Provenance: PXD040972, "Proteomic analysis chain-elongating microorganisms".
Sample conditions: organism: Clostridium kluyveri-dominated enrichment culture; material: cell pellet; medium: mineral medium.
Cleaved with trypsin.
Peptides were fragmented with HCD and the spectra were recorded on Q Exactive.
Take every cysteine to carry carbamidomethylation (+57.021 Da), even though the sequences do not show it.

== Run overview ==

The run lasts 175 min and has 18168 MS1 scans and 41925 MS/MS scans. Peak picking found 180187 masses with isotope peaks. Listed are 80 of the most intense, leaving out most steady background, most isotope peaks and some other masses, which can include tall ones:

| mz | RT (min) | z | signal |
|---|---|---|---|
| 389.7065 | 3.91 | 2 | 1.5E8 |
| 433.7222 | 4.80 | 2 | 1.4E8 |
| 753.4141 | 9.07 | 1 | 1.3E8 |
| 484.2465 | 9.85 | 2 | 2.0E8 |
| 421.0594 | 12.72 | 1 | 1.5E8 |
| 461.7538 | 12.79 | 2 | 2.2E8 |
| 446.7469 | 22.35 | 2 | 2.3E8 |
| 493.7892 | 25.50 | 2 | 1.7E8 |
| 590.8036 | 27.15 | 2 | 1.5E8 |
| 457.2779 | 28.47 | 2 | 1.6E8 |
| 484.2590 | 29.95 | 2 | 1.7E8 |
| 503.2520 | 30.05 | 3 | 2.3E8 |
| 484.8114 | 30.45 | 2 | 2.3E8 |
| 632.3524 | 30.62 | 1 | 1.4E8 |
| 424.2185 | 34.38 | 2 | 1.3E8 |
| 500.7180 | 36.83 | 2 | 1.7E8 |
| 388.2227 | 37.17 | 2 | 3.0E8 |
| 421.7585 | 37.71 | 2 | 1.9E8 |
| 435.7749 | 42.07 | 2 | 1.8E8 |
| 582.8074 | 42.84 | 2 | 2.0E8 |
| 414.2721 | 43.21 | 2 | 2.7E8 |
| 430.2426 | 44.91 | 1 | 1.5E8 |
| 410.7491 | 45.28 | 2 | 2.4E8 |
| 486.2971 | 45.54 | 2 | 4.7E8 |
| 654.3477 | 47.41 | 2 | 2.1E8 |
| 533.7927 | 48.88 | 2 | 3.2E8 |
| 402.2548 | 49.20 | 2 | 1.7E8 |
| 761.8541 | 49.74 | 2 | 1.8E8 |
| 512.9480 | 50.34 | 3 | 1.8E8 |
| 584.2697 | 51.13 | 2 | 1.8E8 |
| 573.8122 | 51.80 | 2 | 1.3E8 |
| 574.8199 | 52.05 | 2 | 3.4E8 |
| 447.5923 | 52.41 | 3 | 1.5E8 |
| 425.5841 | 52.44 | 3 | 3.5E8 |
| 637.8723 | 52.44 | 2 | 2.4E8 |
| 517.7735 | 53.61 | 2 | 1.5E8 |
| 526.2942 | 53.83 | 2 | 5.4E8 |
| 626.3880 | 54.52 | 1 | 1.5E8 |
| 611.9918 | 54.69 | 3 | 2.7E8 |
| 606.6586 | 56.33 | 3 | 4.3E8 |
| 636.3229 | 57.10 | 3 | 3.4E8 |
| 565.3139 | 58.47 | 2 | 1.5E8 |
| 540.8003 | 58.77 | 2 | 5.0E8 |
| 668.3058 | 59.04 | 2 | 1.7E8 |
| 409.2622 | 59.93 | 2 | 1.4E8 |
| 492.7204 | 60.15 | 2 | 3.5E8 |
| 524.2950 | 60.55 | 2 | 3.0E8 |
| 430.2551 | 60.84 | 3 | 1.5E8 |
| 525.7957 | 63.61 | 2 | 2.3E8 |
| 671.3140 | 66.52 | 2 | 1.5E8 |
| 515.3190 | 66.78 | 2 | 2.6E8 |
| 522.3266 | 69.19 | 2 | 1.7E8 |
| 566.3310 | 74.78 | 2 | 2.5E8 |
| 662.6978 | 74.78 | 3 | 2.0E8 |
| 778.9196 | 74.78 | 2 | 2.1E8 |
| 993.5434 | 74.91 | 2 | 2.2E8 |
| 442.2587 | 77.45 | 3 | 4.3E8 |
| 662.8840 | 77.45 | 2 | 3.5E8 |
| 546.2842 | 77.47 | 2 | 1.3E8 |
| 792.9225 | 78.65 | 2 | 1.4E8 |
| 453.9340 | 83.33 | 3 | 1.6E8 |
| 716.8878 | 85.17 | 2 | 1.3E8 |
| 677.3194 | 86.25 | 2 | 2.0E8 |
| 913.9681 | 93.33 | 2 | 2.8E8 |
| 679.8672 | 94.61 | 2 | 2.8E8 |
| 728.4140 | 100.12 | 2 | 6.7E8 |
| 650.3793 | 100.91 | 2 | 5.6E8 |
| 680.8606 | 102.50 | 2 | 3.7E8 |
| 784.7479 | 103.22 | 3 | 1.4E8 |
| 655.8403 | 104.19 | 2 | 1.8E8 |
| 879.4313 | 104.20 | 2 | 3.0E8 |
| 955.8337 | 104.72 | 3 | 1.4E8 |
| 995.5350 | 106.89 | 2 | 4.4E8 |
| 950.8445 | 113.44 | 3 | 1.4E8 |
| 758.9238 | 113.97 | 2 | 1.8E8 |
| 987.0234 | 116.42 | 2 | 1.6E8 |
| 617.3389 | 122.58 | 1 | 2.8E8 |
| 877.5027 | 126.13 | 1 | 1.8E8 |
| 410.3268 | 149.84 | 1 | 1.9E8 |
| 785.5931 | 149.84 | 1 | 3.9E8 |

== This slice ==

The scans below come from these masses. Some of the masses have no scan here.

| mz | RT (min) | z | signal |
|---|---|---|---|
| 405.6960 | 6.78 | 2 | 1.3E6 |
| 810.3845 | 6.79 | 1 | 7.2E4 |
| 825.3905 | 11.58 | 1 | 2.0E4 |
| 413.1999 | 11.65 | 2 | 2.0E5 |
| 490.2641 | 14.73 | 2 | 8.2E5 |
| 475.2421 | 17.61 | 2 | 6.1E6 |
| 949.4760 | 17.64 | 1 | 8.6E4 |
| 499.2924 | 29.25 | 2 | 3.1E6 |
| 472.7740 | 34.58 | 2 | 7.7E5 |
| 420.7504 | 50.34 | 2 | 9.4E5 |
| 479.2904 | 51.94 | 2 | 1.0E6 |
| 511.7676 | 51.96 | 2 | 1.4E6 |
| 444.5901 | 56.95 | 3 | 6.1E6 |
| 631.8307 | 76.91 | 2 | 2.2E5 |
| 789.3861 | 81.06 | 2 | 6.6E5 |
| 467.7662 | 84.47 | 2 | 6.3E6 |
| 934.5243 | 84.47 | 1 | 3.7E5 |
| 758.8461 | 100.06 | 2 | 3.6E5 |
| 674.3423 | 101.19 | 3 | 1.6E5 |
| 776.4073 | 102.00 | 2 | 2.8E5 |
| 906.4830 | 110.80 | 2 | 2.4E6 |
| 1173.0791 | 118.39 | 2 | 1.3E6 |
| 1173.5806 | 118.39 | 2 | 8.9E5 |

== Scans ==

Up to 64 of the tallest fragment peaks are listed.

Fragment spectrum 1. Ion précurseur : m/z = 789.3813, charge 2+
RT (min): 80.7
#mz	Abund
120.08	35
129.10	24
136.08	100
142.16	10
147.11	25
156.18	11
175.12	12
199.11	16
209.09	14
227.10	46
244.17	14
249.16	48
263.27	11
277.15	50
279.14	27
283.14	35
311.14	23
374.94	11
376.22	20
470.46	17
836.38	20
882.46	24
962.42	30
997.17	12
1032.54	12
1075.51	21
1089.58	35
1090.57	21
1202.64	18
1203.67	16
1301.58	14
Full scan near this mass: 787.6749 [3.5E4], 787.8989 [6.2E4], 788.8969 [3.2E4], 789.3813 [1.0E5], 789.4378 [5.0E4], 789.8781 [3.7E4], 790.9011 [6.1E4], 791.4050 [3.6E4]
Peak assignments:
| m/z | ion |
|---|---|
| 147.11 | y1 |
| 244.17 | y2 |
| 962.42 | y8 |
| 1075.51 | y9 |
| 277.15 | b2 |
| 129.10 | y1-H2O |
| 249.16 | a2 |
| 136.08 | Y immonium |
What it could be:
1. YLPEISCELDNPK [0.85]
2. anything else [0.15]

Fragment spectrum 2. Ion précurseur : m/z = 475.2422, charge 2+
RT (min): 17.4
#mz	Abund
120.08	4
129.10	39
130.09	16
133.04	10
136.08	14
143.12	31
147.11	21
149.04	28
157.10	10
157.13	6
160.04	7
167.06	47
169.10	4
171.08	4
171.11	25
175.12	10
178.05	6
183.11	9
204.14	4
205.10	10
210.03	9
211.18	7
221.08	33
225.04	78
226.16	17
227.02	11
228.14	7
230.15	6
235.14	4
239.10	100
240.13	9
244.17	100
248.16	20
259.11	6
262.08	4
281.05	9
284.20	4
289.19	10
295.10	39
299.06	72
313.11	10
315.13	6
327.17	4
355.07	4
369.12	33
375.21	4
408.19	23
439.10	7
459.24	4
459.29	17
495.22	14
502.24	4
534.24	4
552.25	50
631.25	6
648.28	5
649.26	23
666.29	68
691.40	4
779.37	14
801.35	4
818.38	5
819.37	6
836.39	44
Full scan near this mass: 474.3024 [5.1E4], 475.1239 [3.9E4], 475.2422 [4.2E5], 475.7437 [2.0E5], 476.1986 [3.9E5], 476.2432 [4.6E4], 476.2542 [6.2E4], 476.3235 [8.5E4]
Peak assignments:
| m/z | ion |
|---|---|
| 147.11 | y1 |
| 248.16 | y2 |
| 408.19 | y3 |
| 495.22 | y4 |
| 552.25 | y5 |
| 666.29 | y6 |
| 779.37 | y7 |
| 836.39 | y8 |
| 171.11 | b2 |
| 284.20 | b3 |
| 129.10 | y1-H2O |
| 130.09 | y1-NH3 |
| 230.15 | y2-H2O |
| 534.24 | y5-H2O |
| 648.28 | y6-H2O |
| 649.26 | y6-NH3 |
| 818.38 | y8-H2O |
| 819.37 | y8-NH3 |
| 143.12 | a2 |
| 259.11 | internal NGS |
| 133.04 | C(cam) immonium |
What it could be:
1. LGLNGSCTK [0.99]

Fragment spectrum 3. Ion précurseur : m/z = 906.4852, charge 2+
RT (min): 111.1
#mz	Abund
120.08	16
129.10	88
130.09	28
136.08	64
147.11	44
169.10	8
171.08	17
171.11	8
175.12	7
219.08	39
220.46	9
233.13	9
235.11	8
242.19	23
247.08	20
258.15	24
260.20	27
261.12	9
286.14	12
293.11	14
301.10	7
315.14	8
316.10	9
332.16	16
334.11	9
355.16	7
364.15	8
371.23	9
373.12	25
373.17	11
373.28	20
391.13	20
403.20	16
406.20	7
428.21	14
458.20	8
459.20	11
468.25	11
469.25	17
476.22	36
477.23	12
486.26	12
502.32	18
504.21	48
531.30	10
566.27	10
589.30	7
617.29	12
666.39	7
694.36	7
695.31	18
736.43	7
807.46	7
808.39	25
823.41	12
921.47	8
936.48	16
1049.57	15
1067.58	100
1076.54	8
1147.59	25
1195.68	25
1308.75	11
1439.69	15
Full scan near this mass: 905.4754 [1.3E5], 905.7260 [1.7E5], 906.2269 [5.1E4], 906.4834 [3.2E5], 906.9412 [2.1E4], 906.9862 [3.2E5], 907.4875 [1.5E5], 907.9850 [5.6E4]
Peak assignments:
| m/z | ion |
|---|---|
| 147.11 | y1 |
| 260.20 | y2 |
| 373.28 | y3 |
| 502.32 | y4 |
| 736.43 | y6 |
| 807.46 | y7 |
| 1067.58 | y9 |
| 1195.68 | y10 |
| 1308.75 | y11 |
| 247.08 | b2 |
| 334.11 | b3 |
| 391.13 | b4 |
| 504.21 | b5 |
| 617.29 | b6 |
| 1076.54 | b10 |
| 1147.59 | b11 |
| 1439.69 | b13 |
| 129.10 | y1-H2O |
| 130.09 | y1-NH3 |
| 242.19 | y2-H2O |
| 1049.57 | y9-H2O |
| 316.10 | b3-H2O |
| 373.12 | b4-H2O |
| 219.08 | a2 |
| 476.22 | a5 |
| 589.30 | a6 |
| 171.11 | internal GL |
| 233.13 | internal PY-CO |
| 235.11 | internal YA |
| 258.15 | internal SGL |
| 261.12 | internal PY |
| 293.11 | internal YE |
| 332.16 | internal PYA |
| 364.15 | internal AYE |
| 371.23 | internal SGLL |
| 403.20 | internal PYAA |
| 406.20 | internal YEL |
| 695.31 | internal PYAAYE |
| 136.08 | Y immonium |
What it could be:
1. DMSGLLKPYAAYELIK [0.99]

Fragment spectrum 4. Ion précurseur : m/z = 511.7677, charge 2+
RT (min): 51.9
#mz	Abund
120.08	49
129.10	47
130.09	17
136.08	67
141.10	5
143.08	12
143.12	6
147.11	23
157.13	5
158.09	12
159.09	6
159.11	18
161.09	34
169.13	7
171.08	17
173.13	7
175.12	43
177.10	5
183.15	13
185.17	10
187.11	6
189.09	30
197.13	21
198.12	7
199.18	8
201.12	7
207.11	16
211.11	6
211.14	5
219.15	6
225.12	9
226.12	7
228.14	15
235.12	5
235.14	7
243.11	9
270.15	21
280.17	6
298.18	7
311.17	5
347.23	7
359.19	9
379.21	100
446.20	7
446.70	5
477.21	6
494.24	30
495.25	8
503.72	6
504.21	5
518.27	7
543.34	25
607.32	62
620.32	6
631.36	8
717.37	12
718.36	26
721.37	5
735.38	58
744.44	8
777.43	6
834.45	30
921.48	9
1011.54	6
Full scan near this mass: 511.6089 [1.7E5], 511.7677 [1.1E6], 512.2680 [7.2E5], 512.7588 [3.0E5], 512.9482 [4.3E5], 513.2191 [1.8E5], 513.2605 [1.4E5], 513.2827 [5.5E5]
Peak assignments:
| m/z | ion |
|---|---|
| 175.12 | y1 |
| 379.21 | y3 |
| 494.24 | y4 |
| 607.32 | y5 |
| 735.38 | y6 |
| 834.45 | y7 |
| 921.48 | y8 |
| 189.09 | b2 |
| 158.09 | y1-NH3 |
| 477.21 | y4-NH3 |
| 717.37 | y6-H2O |
| 718.36 | y6-NH3 |
| 359.19 | y6-H2O^2 |
| 171.08 | b2-H2O |
| 270.15 | b3-H2O |
| 161.09 | a2 |
| 159.11 | internal SV-CO |
| 187.11 | internal SV |
| 228.14 | internal VQ |
| 120.08 | F immonium |
What it could be:
1. TSVQLDGFR [0.99]

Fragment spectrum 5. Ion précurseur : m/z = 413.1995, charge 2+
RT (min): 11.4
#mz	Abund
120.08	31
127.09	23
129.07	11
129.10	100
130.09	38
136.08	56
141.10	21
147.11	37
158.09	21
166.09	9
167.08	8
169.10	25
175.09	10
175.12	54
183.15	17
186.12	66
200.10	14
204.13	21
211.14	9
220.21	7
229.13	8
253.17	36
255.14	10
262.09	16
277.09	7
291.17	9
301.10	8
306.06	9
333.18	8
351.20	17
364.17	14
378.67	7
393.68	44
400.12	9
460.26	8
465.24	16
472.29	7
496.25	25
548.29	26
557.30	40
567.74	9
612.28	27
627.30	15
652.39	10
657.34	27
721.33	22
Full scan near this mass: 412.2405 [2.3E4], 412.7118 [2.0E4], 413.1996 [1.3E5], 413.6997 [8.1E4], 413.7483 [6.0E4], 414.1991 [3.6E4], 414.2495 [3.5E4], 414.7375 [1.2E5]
Peak assignments:
| m/z | ion |
|---|---|
| 147.11 | y1 |
| 204.13 | y2 |
| 351.20 | y3 |
| 465.24 | y4 |
| 612.28 | y5 |
| 129.10 | y1-H2O |
| 130.09 | y1-NH3 |
| 548.29 | y5-CH4SO |
| 186.12 | a2 |
| 120.08 | F immonium |
What it could be:
1. NVM[Oxidation]NFGK [0.95]

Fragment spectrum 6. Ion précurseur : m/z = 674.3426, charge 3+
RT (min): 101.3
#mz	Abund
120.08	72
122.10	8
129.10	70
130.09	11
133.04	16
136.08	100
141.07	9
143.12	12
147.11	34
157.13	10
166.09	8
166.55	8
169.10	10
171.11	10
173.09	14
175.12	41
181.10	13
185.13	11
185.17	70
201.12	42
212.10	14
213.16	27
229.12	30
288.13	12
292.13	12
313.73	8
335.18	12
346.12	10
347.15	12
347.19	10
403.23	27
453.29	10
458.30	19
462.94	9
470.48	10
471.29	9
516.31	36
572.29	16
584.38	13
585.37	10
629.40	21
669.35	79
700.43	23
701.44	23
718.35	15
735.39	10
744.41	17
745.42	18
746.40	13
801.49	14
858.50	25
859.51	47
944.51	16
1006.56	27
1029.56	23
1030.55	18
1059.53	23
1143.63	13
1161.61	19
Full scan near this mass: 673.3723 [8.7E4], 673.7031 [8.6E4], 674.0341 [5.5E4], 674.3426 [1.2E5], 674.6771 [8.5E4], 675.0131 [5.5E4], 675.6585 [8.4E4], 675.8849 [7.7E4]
Peak assignments:
| m/z | ion |
|---|---|
| 175.12 | y1 |
| 572.29 | y4 |
| 669.35 | y5 |
| 335.18 | y5^2 |
| 944.51 | y7 |
| 1059.53 | y8 |
| 213.16 | b2 |
| 185.17 | a2 |
| 346.12 | internal DTE |
| 120.08 | F immonium |
| 136.08 | Y immonium |
What it could be:
1. VIYQDTEIDFKPPWNR [0.85]
2. anything else [0.15]
Likely interfering peptide: KGLATLCIGGGMGTALIVER (3+, m/z 673.04): y3 403.23, y4 516.31, b6 584.38, y5 629.40, y6 700.43, b7 744.41, y7 801.49, y8 858.50

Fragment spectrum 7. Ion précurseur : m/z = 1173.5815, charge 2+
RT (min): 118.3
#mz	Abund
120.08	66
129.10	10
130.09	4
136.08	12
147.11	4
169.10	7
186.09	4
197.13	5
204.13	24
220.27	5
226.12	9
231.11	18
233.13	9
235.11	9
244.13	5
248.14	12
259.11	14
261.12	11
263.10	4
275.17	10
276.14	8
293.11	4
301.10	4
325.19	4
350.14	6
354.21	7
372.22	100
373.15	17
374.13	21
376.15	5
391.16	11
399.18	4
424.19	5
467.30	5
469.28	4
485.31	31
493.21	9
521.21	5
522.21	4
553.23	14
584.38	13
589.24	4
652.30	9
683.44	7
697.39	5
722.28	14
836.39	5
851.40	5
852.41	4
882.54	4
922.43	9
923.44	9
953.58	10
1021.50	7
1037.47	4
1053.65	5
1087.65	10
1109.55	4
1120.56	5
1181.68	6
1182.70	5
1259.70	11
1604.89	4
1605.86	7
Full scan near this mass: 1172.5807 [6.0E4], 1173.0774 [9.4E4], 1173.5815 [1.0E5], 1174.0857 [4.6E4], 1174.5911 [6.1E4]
Peak assignments:
| m/z | ion |
|---|---|
| 147.11 | y1 |
| 204.13 | y2 |
| 275.17 | y3 |
| 372.22 | y4 |
| 485.31 | y5 |
| 584.38 | y6 |
| 683.44 | y7 |
| 882.54 | y9 |
| 953.58 | y10 |
| 1181.68 | y12 |
| 1604.89 | y15 |
| 276.14 | b2 |
| 391.16 | b3 |
| 129.10 | y1-H2O |
| 130.09 | y1-NH3 |
| 354.21 | y4-H2O |
| 259.11 | b2-NH3 |
| 373.15 | b3-H2O |
| 374.13 | b3-NH3 |
| 521.21 | b4-NH3 |
| 722.28 | b6-H2O |
| 248.14 | a2 |
| 169.10 | internal PA |
| 226.12 | internal PAG |
| 233.13 | internal PY-CO |
| 235.11 | internal FS |
| 261.12 | internal PY |
| 263.10 | internal FD |
| 293.11 | internal YE |
| 350.14 | internal DFS |
| 376.15 | internal DPY |
| 424.19 | internal PYY |
| 553.23 | internal PYYE |
| 652.30 | internal PYYEV |
| 120.08 | F immonium |
| 136.08 | Y immonium |
What it could be:
1. QFDFSDPYYEVAQAVVLPAGK with an M+2 precursor [0.99]

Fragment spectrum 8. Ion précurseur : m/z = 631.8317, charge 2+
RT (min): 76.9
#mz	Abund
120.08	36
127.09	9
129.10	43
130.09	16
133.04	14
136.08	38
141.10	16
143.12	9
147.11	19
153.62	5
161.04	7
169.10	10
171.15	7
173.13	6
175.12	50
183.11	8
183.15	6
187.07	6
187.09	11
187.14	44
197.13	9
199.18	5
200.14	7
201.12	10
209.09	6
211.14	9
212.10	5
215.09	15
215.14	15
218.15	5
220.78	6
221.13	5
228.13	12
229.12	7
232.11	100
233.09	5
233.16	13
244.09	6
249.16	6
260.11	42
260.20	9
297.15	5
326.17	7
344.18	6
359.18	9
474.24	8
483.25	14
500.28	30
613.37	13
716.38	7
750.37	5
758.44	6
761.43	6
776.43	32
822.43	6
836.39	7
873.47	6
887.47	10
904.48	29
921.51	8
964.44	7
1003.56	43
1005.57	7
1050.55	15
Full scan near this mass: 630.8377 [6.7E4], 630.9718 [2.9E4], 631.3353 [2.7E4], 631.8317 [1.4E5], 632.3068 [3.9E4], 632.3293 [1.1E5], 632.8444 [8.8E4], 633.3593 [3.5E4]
Peak assignments:
| m/z | ion |
|---|---|
| 175.12 | y1 |
| 500.28 | y4 |
| 613.37 | y5 |
| 776.43 | y6 |
| 904.48 | y7 |
| 1003.56 | y8 |
| 260.11 | b2 |
| 359.18 | b3 |
| 483.25 | y4-NH3 |
| 887.47 | y7-NH3 |
| 133.04 | a1 |
| 232.11 | a2 |
| 183.15 | internal IP-CO |
| 200.14 | internal VQ-CO |
| 201.12 | internal LD-CO |
| 211.14 | internal IP |
| 228.13 | internal VQ |
| 229.12 | internal LD |
| 326.17 | internal PLD |
| 136.08 | Y immonium |
What it could be:
1. CVVQYIPLDR [0.99]

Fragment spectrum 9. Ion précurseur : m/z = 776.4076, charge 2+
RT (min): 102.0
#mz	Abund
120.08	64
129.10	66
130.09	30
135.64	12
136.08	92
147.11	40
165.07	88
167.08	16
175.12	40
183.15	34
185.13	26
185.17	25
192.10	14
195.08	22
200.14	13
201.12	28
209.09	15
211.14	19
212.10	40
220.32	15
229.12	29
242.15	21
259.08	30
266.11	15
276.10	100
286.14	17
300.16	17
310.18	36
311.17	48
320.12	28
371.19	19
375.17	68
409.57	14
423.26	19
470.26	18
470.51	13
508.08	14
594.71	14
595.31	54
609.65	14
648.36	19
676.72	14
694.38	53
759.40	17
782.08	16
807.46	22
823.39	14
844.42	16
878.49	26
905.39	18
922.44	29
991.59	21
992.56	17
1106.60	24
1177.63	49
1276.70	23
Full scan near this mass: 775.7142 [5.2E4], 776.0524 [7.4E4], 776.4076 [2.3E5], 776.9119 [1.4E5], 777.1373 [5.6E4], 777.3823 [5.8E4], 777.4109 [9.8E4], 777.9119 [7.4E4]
Peak assignments:
| m/z | ion |
|---|---|
| 147.11 | y1 |
| 310.18 | y2 |
| 423.26 | y3 |
| 595.31 | y5 |
| 694.38 | y6 |
| 807.46 | y7 |
| 878.49 | y8 |
| 991.59 | y9 |
| 1106.60 | y10 |
| 1177.63 | y11 |
| 1276.70 | y12 |
| 276.10 | b2 |
| 375.17 | b3 |
| 129.10 | y1-H2O |
| 130.09 | y1-NH3 |
| 212.10 | b2-CH4SO |
| 259.08 | b2-NH3 |
| 311.17 | b3-CH4SO |
| 185.13 | internal LA |
| 201.12 | internal DL-CO |
| 229.12 | internal DL |
| 286.14 | internal VAD |
| 300.16 | internal ADL |
| 371.19 | internal ADLA |
| 136.08 | Y immonium |
What it could be:
1. M[Oxidation]QVADLAIVGDLYK [0.99]

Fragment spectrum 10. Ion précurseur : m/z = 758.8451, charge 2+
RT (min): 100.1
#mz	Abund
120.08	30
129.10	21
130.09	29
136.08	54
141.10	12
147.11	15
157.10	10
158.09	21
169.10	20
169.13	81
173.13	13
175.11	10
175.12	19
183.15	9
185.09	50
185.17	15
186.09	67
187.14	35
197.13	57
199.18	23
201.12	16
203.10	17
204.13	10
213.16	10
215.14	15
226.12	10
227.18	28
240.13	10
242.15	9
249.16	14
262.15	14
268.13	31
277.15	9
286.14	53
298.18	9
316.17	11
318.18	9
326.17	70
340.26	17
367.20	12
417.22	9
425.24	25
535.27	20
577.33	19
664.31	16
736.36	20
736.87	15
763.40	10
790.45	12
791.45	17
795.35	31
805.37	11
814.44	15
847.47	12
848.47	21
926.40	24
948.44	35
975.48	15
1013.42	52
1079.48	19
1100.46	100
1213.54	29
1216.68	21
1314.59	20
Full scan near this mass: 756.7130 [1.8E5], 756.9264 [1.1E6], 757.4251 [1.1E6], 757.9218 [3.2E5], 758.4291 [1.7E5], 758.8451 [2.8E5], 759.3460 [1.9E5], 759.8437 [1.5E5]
Peak assignments:
| m/z | ion |
|---|---|
| 175.12 | y1 |
| 262.15 | y2 |
| 535.27 | y4 |
| 664.31 | y5 |
| 795.35 | y6 |
| 926.40 | y7 |
| 1013.42 | y8 |
| 1100.46 | y9 |
| 1213.54 | y10 |
| 1314.59 | y11 |
| 203.10 | b2 |
| 158.09 | y1-NH3 |
| 185.09 | b2-H2O |
| 286.14 | b3-H2O |
| 175.11 | a2 |
What it could be:
1. TTTLSSMMECLSR [0.99]

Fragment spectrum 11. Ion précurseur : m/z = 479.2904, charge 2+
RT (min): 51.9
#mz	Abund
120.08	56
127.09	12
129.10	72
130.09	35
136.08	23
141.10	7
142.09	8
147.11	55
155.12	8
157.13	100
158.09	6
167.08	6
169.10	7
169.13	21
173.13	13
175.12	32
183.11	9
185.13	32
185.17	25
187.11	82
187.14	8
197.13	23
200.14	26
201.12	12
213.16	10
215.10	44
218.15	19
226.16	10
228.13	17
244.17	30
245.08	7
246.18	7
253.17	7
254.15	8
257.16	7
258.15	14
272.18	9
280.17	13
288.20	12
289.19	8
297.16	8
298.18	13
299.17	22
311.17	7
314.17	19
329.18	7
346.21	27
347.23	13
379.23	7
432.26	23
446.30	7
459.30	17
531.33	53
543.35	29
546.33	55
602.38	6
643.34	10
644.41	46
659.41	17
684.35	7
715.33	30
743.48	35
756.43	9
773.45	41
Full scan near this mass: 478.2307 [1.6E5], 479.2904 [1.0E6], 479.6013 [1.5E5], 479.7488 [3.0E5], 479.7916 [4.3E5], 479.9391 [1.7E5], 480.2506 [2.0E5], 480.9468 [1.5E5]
Peak assignments:
| m/z | ion |
|---|---|
| 147.11 | y1 |
| 218.15 | y2 |
| 289.19 | y3 |
| 346.21 | y4 |
| 459.30 | y5 |
| 546.33 | y6 |
| 659.41 | y7 |
| 773.45 | y8 |
| 185.13 | b2 |
| 299.17 | b3 |
| 129.10 | y1-H2O |
| 130.09 | y1-NH3 |
| 200.14 | y2-H2O |
| 201.12 | y2-NH3 |
| 329.18 | y4-NH3 |
| 756.43 | y8-NH3 |
| 157.13 | a2 |
| 258.15 | internal SLG |
What it could be:
1. ALNISLGAAK [0.99]

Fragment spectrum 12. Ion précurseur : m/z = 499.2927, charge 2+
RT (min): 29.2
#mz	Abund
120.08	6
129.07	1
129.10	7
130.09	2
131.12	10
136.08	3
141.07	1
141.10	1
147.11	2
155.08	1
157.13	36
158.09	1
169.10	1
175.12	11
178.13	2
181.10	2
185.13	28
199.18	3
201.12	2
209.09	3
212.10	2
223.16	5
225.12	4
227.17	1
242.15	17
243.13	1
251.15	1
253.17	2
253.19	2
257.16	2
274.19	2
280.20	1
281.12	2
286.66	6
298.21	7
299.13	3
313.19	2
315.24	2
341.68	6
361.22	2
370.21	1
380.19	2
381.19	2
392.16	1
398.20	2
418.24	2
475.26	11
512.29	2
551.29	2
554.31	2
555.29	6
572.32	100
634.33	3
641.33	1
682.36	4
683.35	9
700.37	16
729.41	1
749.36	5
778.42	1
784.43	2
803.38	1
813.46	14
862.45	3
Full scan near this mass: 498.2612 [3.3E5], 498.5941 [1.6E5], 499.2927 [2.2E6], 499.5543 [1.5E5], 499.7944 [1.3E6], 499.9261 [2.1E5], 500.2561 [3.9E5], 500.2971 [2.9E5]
Peak assignments:
| m/z | ion |
|---|---|
| 175.12 | y1 |
| 274.19 | y2 |
| 361.22 | y3 |
| 418.24 | y4 |
| 475.26 | y5 |
| 572.32 | y6 |
| 286.66 | y6^2 |
| 700.37 | y7 |
| 813.46 | y8 |
| 185.13 | b2 |
| 298.21 | b3 |
| 158.09 | y1-NH3 |
| 257.16 | y2-NH3 |
| 554.31 | y6-H2O |
| 555.29 | y6-NH3 |
| 682.36 | y7-H2O |
| 683.35 | y7-NH3 |
| 341.68 | y7-H2O^2 |
| 280.20 | b3-H2O |
| 157.13 | a2 |
| 155.08 | internal PG |
| 199.18 | internal II-CO |
| 212.10 | internal PGG |
| 227.17 | internal II |
| 242.15 | internal IQ |
| 299.13 | internal PGGS |
| 398.20 | internal PGGSV |
What it could be:
1. AIIQPGGSVR [0.99]

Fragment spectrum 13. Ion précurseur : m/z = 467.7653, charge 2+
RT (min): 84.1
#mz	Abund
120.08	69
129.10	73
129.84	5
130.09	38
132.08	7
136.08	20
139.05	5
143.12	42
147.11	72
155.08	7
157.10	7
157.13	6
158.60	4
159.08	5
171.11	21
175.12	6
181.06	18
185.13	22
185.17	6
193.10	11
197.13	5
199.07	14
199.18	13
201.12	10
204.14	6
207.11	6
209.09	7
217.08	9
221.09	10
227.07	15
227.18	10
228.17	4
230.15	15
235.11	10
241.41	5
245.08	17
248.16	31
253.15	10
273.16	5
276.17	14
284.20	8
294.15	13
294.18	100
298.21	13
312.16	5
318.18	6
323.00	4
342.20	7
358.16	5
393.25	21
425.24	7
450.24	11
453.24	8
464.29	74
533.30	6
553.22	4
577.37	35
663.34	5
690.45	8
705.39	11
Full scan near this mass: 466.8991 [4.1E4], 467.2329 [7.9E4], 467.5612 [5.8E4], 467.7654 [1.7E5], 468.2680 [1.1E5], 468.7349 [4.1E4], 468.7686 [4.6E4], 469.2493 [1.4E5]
Peak assignments:
| m/z | ion |
|---|---|
| 147.11 | y1 |
| 294.18 | y2 |
| 393.25 | y3 |
| 464.29 | y4 |
| 577.37 | y5 |
| 690.45 | y6 |
| 245.08 | b2 |
| 358.16 | b3 |
| 129.10 | y1-H2O |
| 130.09 | y1-NH3 |
| 276.17 | y2-H2O |
| 227.07 | b2-H2O |
| 453.24 | b4-H2O |
| 217.08 | a2 |
| 143.12 | internal AV-CO |
| 157.13 | internal IA-CO |
| 171.11 | internal AV |
| 185.13 | internal IA |
| 199.18 | internal LI-CO |
| 227.18 | internal LI |
| 284.20 | internal IAV |
| 298.21 | internal LIA |
| 318.18 | internal AVF |
| 342.20 | internal DLI |
| 120.08 | F immonium |
What it could be:
1. EDLIAVFK [0.99]

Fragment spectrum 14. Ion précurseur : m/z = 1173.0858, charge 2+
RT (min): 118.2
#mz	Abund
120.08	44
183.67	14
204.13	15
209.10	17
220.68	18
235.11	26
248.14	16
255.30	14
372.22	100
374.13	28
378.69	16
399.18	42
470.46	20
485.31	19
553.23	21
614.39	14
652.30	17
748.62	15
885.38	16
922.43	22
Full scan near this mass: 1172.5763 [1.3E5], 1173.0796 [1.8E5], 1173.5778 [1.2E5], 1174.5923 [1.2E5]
Peak assignments:
| m/z | ion |
|---|---|
| 204.13 | y2 |
| 372.22 | y4 |
| 485.31 | y5 |
| 374.13 | b3-NH3 |
| 248.14 | a2 |
| 235.11 | internal FS |
| 553.23 | internal PYYE |
| 652.30 | internal PYYEV |
| 120.08 | F immonium |
What it could be:
1. QFDFSDPYYEVAQAVVLPAGK with an M+1 precursor [0.60]
2. anything else [0.40]

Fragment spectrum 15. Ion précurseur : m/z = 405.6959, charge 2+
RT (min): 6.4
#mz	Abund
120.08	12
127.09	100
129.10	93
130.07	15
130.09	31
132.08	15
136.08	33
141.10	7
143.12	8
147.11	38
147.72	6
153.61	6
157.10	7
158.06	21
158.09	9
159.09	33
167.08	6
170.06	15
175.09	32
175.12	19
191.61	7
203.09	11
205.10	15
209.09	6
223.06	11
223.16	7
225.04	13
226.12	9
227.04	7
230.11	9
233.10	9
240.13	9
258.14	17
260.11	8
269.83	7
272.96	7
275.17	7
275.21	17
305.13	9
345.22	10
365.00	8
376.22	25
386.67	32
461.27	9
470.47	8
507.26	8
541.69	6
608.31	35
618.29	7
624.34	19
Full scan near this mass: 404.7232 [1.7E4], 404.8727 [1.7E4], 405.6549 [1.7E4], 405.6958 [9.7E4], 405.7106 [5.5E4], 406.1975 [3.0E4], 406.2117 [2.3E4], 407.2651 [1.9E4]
Peak assignments:
| m/z | ion |
|---|---|
| 147.11 | y1 |
| 275.17 | y2 |
| 376.22 | y3 |
| 507.26 | y4 |
| 608.31 | y5 |
| 203.09 | b2 |
| 129.10 | y1-H2O |
| 130.09 | y1-NH3 |
| 258.14 | y2-NH3 |
| 175.09 | a2 |
What it could be:
1. AMTMTQK [0.90]

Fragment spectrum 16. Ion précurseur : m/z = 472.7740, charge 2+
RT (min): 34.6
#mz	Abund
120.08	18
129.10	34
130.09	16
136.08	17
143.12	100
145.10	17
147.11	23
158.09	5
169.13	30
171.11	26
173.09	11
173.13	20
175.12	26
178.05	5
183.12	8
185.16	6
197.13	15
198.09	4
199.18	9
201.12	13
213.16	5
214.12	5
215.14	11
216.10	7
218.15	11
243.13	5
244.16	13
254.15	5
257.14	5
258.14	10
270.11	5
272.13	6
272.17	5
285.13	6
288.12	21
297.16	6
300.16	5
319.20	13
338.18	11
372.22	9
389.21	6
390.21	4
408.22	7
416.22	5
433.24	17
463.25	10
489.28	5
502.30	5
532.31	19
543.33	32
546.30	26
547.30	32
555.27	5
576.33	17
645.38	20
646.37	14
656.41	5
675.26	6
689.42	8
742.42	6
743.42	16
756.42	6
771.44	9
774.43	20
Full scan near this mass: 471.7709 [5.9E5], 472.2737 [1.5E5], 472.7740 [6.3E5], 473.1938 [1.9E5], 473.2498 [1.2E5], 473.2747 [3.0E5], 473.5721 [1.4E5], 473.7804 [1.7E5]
Peak assignments:
| m/z | ion |
|---|---|
| 147.11 | y1 |
| 218.15 | y2 |
| 319.20 | y3 |
| 433.24 | y4 |
| 532.31 | y5 |
| 774.43 | y7 |
| 171.11 | b2 |
| 300.16 | b3 |
| 129.10 | y1-H2O |
| 130.09 | y1-NH3 |
| 201.12 | y2-NH3 |
| 416.22 | y4-NH3 |
| 258.14 | y5-NH3^2 |
| 756.42 | y7-H2O |
| 143.12 | a2 |
What it could be:
1. GIELVNTAK [0.99]

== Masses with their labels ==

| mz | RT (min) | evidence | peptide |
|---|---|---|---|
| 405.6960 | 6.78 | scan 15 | AMTMTQK |
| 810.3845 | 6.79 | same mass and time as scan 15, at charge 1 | AMTMTQK |
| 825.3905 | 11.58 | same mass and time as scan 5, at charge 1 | NVM[Oxidation]NFGK |
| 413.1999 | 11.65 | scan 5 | NVM[Oxidation]NFGK |
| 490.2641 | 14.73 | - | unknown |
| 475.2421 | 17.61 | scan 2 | LGLNGSCTK |
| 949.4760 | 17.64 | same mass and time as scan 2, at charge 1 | LGLNGSCTK |
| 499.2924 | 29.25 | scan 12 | AIIQPGGSVR |
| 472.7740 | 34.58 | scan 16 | GIELVNTAK |
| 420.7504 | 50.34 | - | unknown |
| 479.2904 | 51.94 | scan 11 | ALNISLGAAK |
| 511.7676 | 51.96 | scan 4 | TSVQLDGFR |
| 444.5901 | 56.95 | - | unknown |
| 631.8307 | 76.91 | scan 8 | CVVQYIPLDR |
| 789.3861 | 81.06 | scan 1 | YLPEISCELDNPK |
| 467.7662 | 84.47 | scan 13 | EDLIAVFK |
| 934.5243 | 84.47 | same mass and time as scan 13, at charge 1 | EDLIAVFK |
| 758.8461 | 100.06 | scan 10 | TTTLSSMMECLSR |
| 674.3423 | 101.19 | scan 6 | VIYQDTEIDFKPPWNR |
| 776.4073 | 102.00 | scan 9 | M[Oxidation]QVADLAIVGDLYK |
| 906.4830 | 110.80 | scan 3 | DMSGLLKPYAAYELIK |
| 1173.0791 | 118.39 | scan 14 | QFDFSDPYYEVAQAVVLPAGK with an M+1 precursor (uncertain) |
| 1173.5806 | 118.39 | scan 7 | QFDFSDPYYEVAQAVVLPAGK with an M+2 precursor |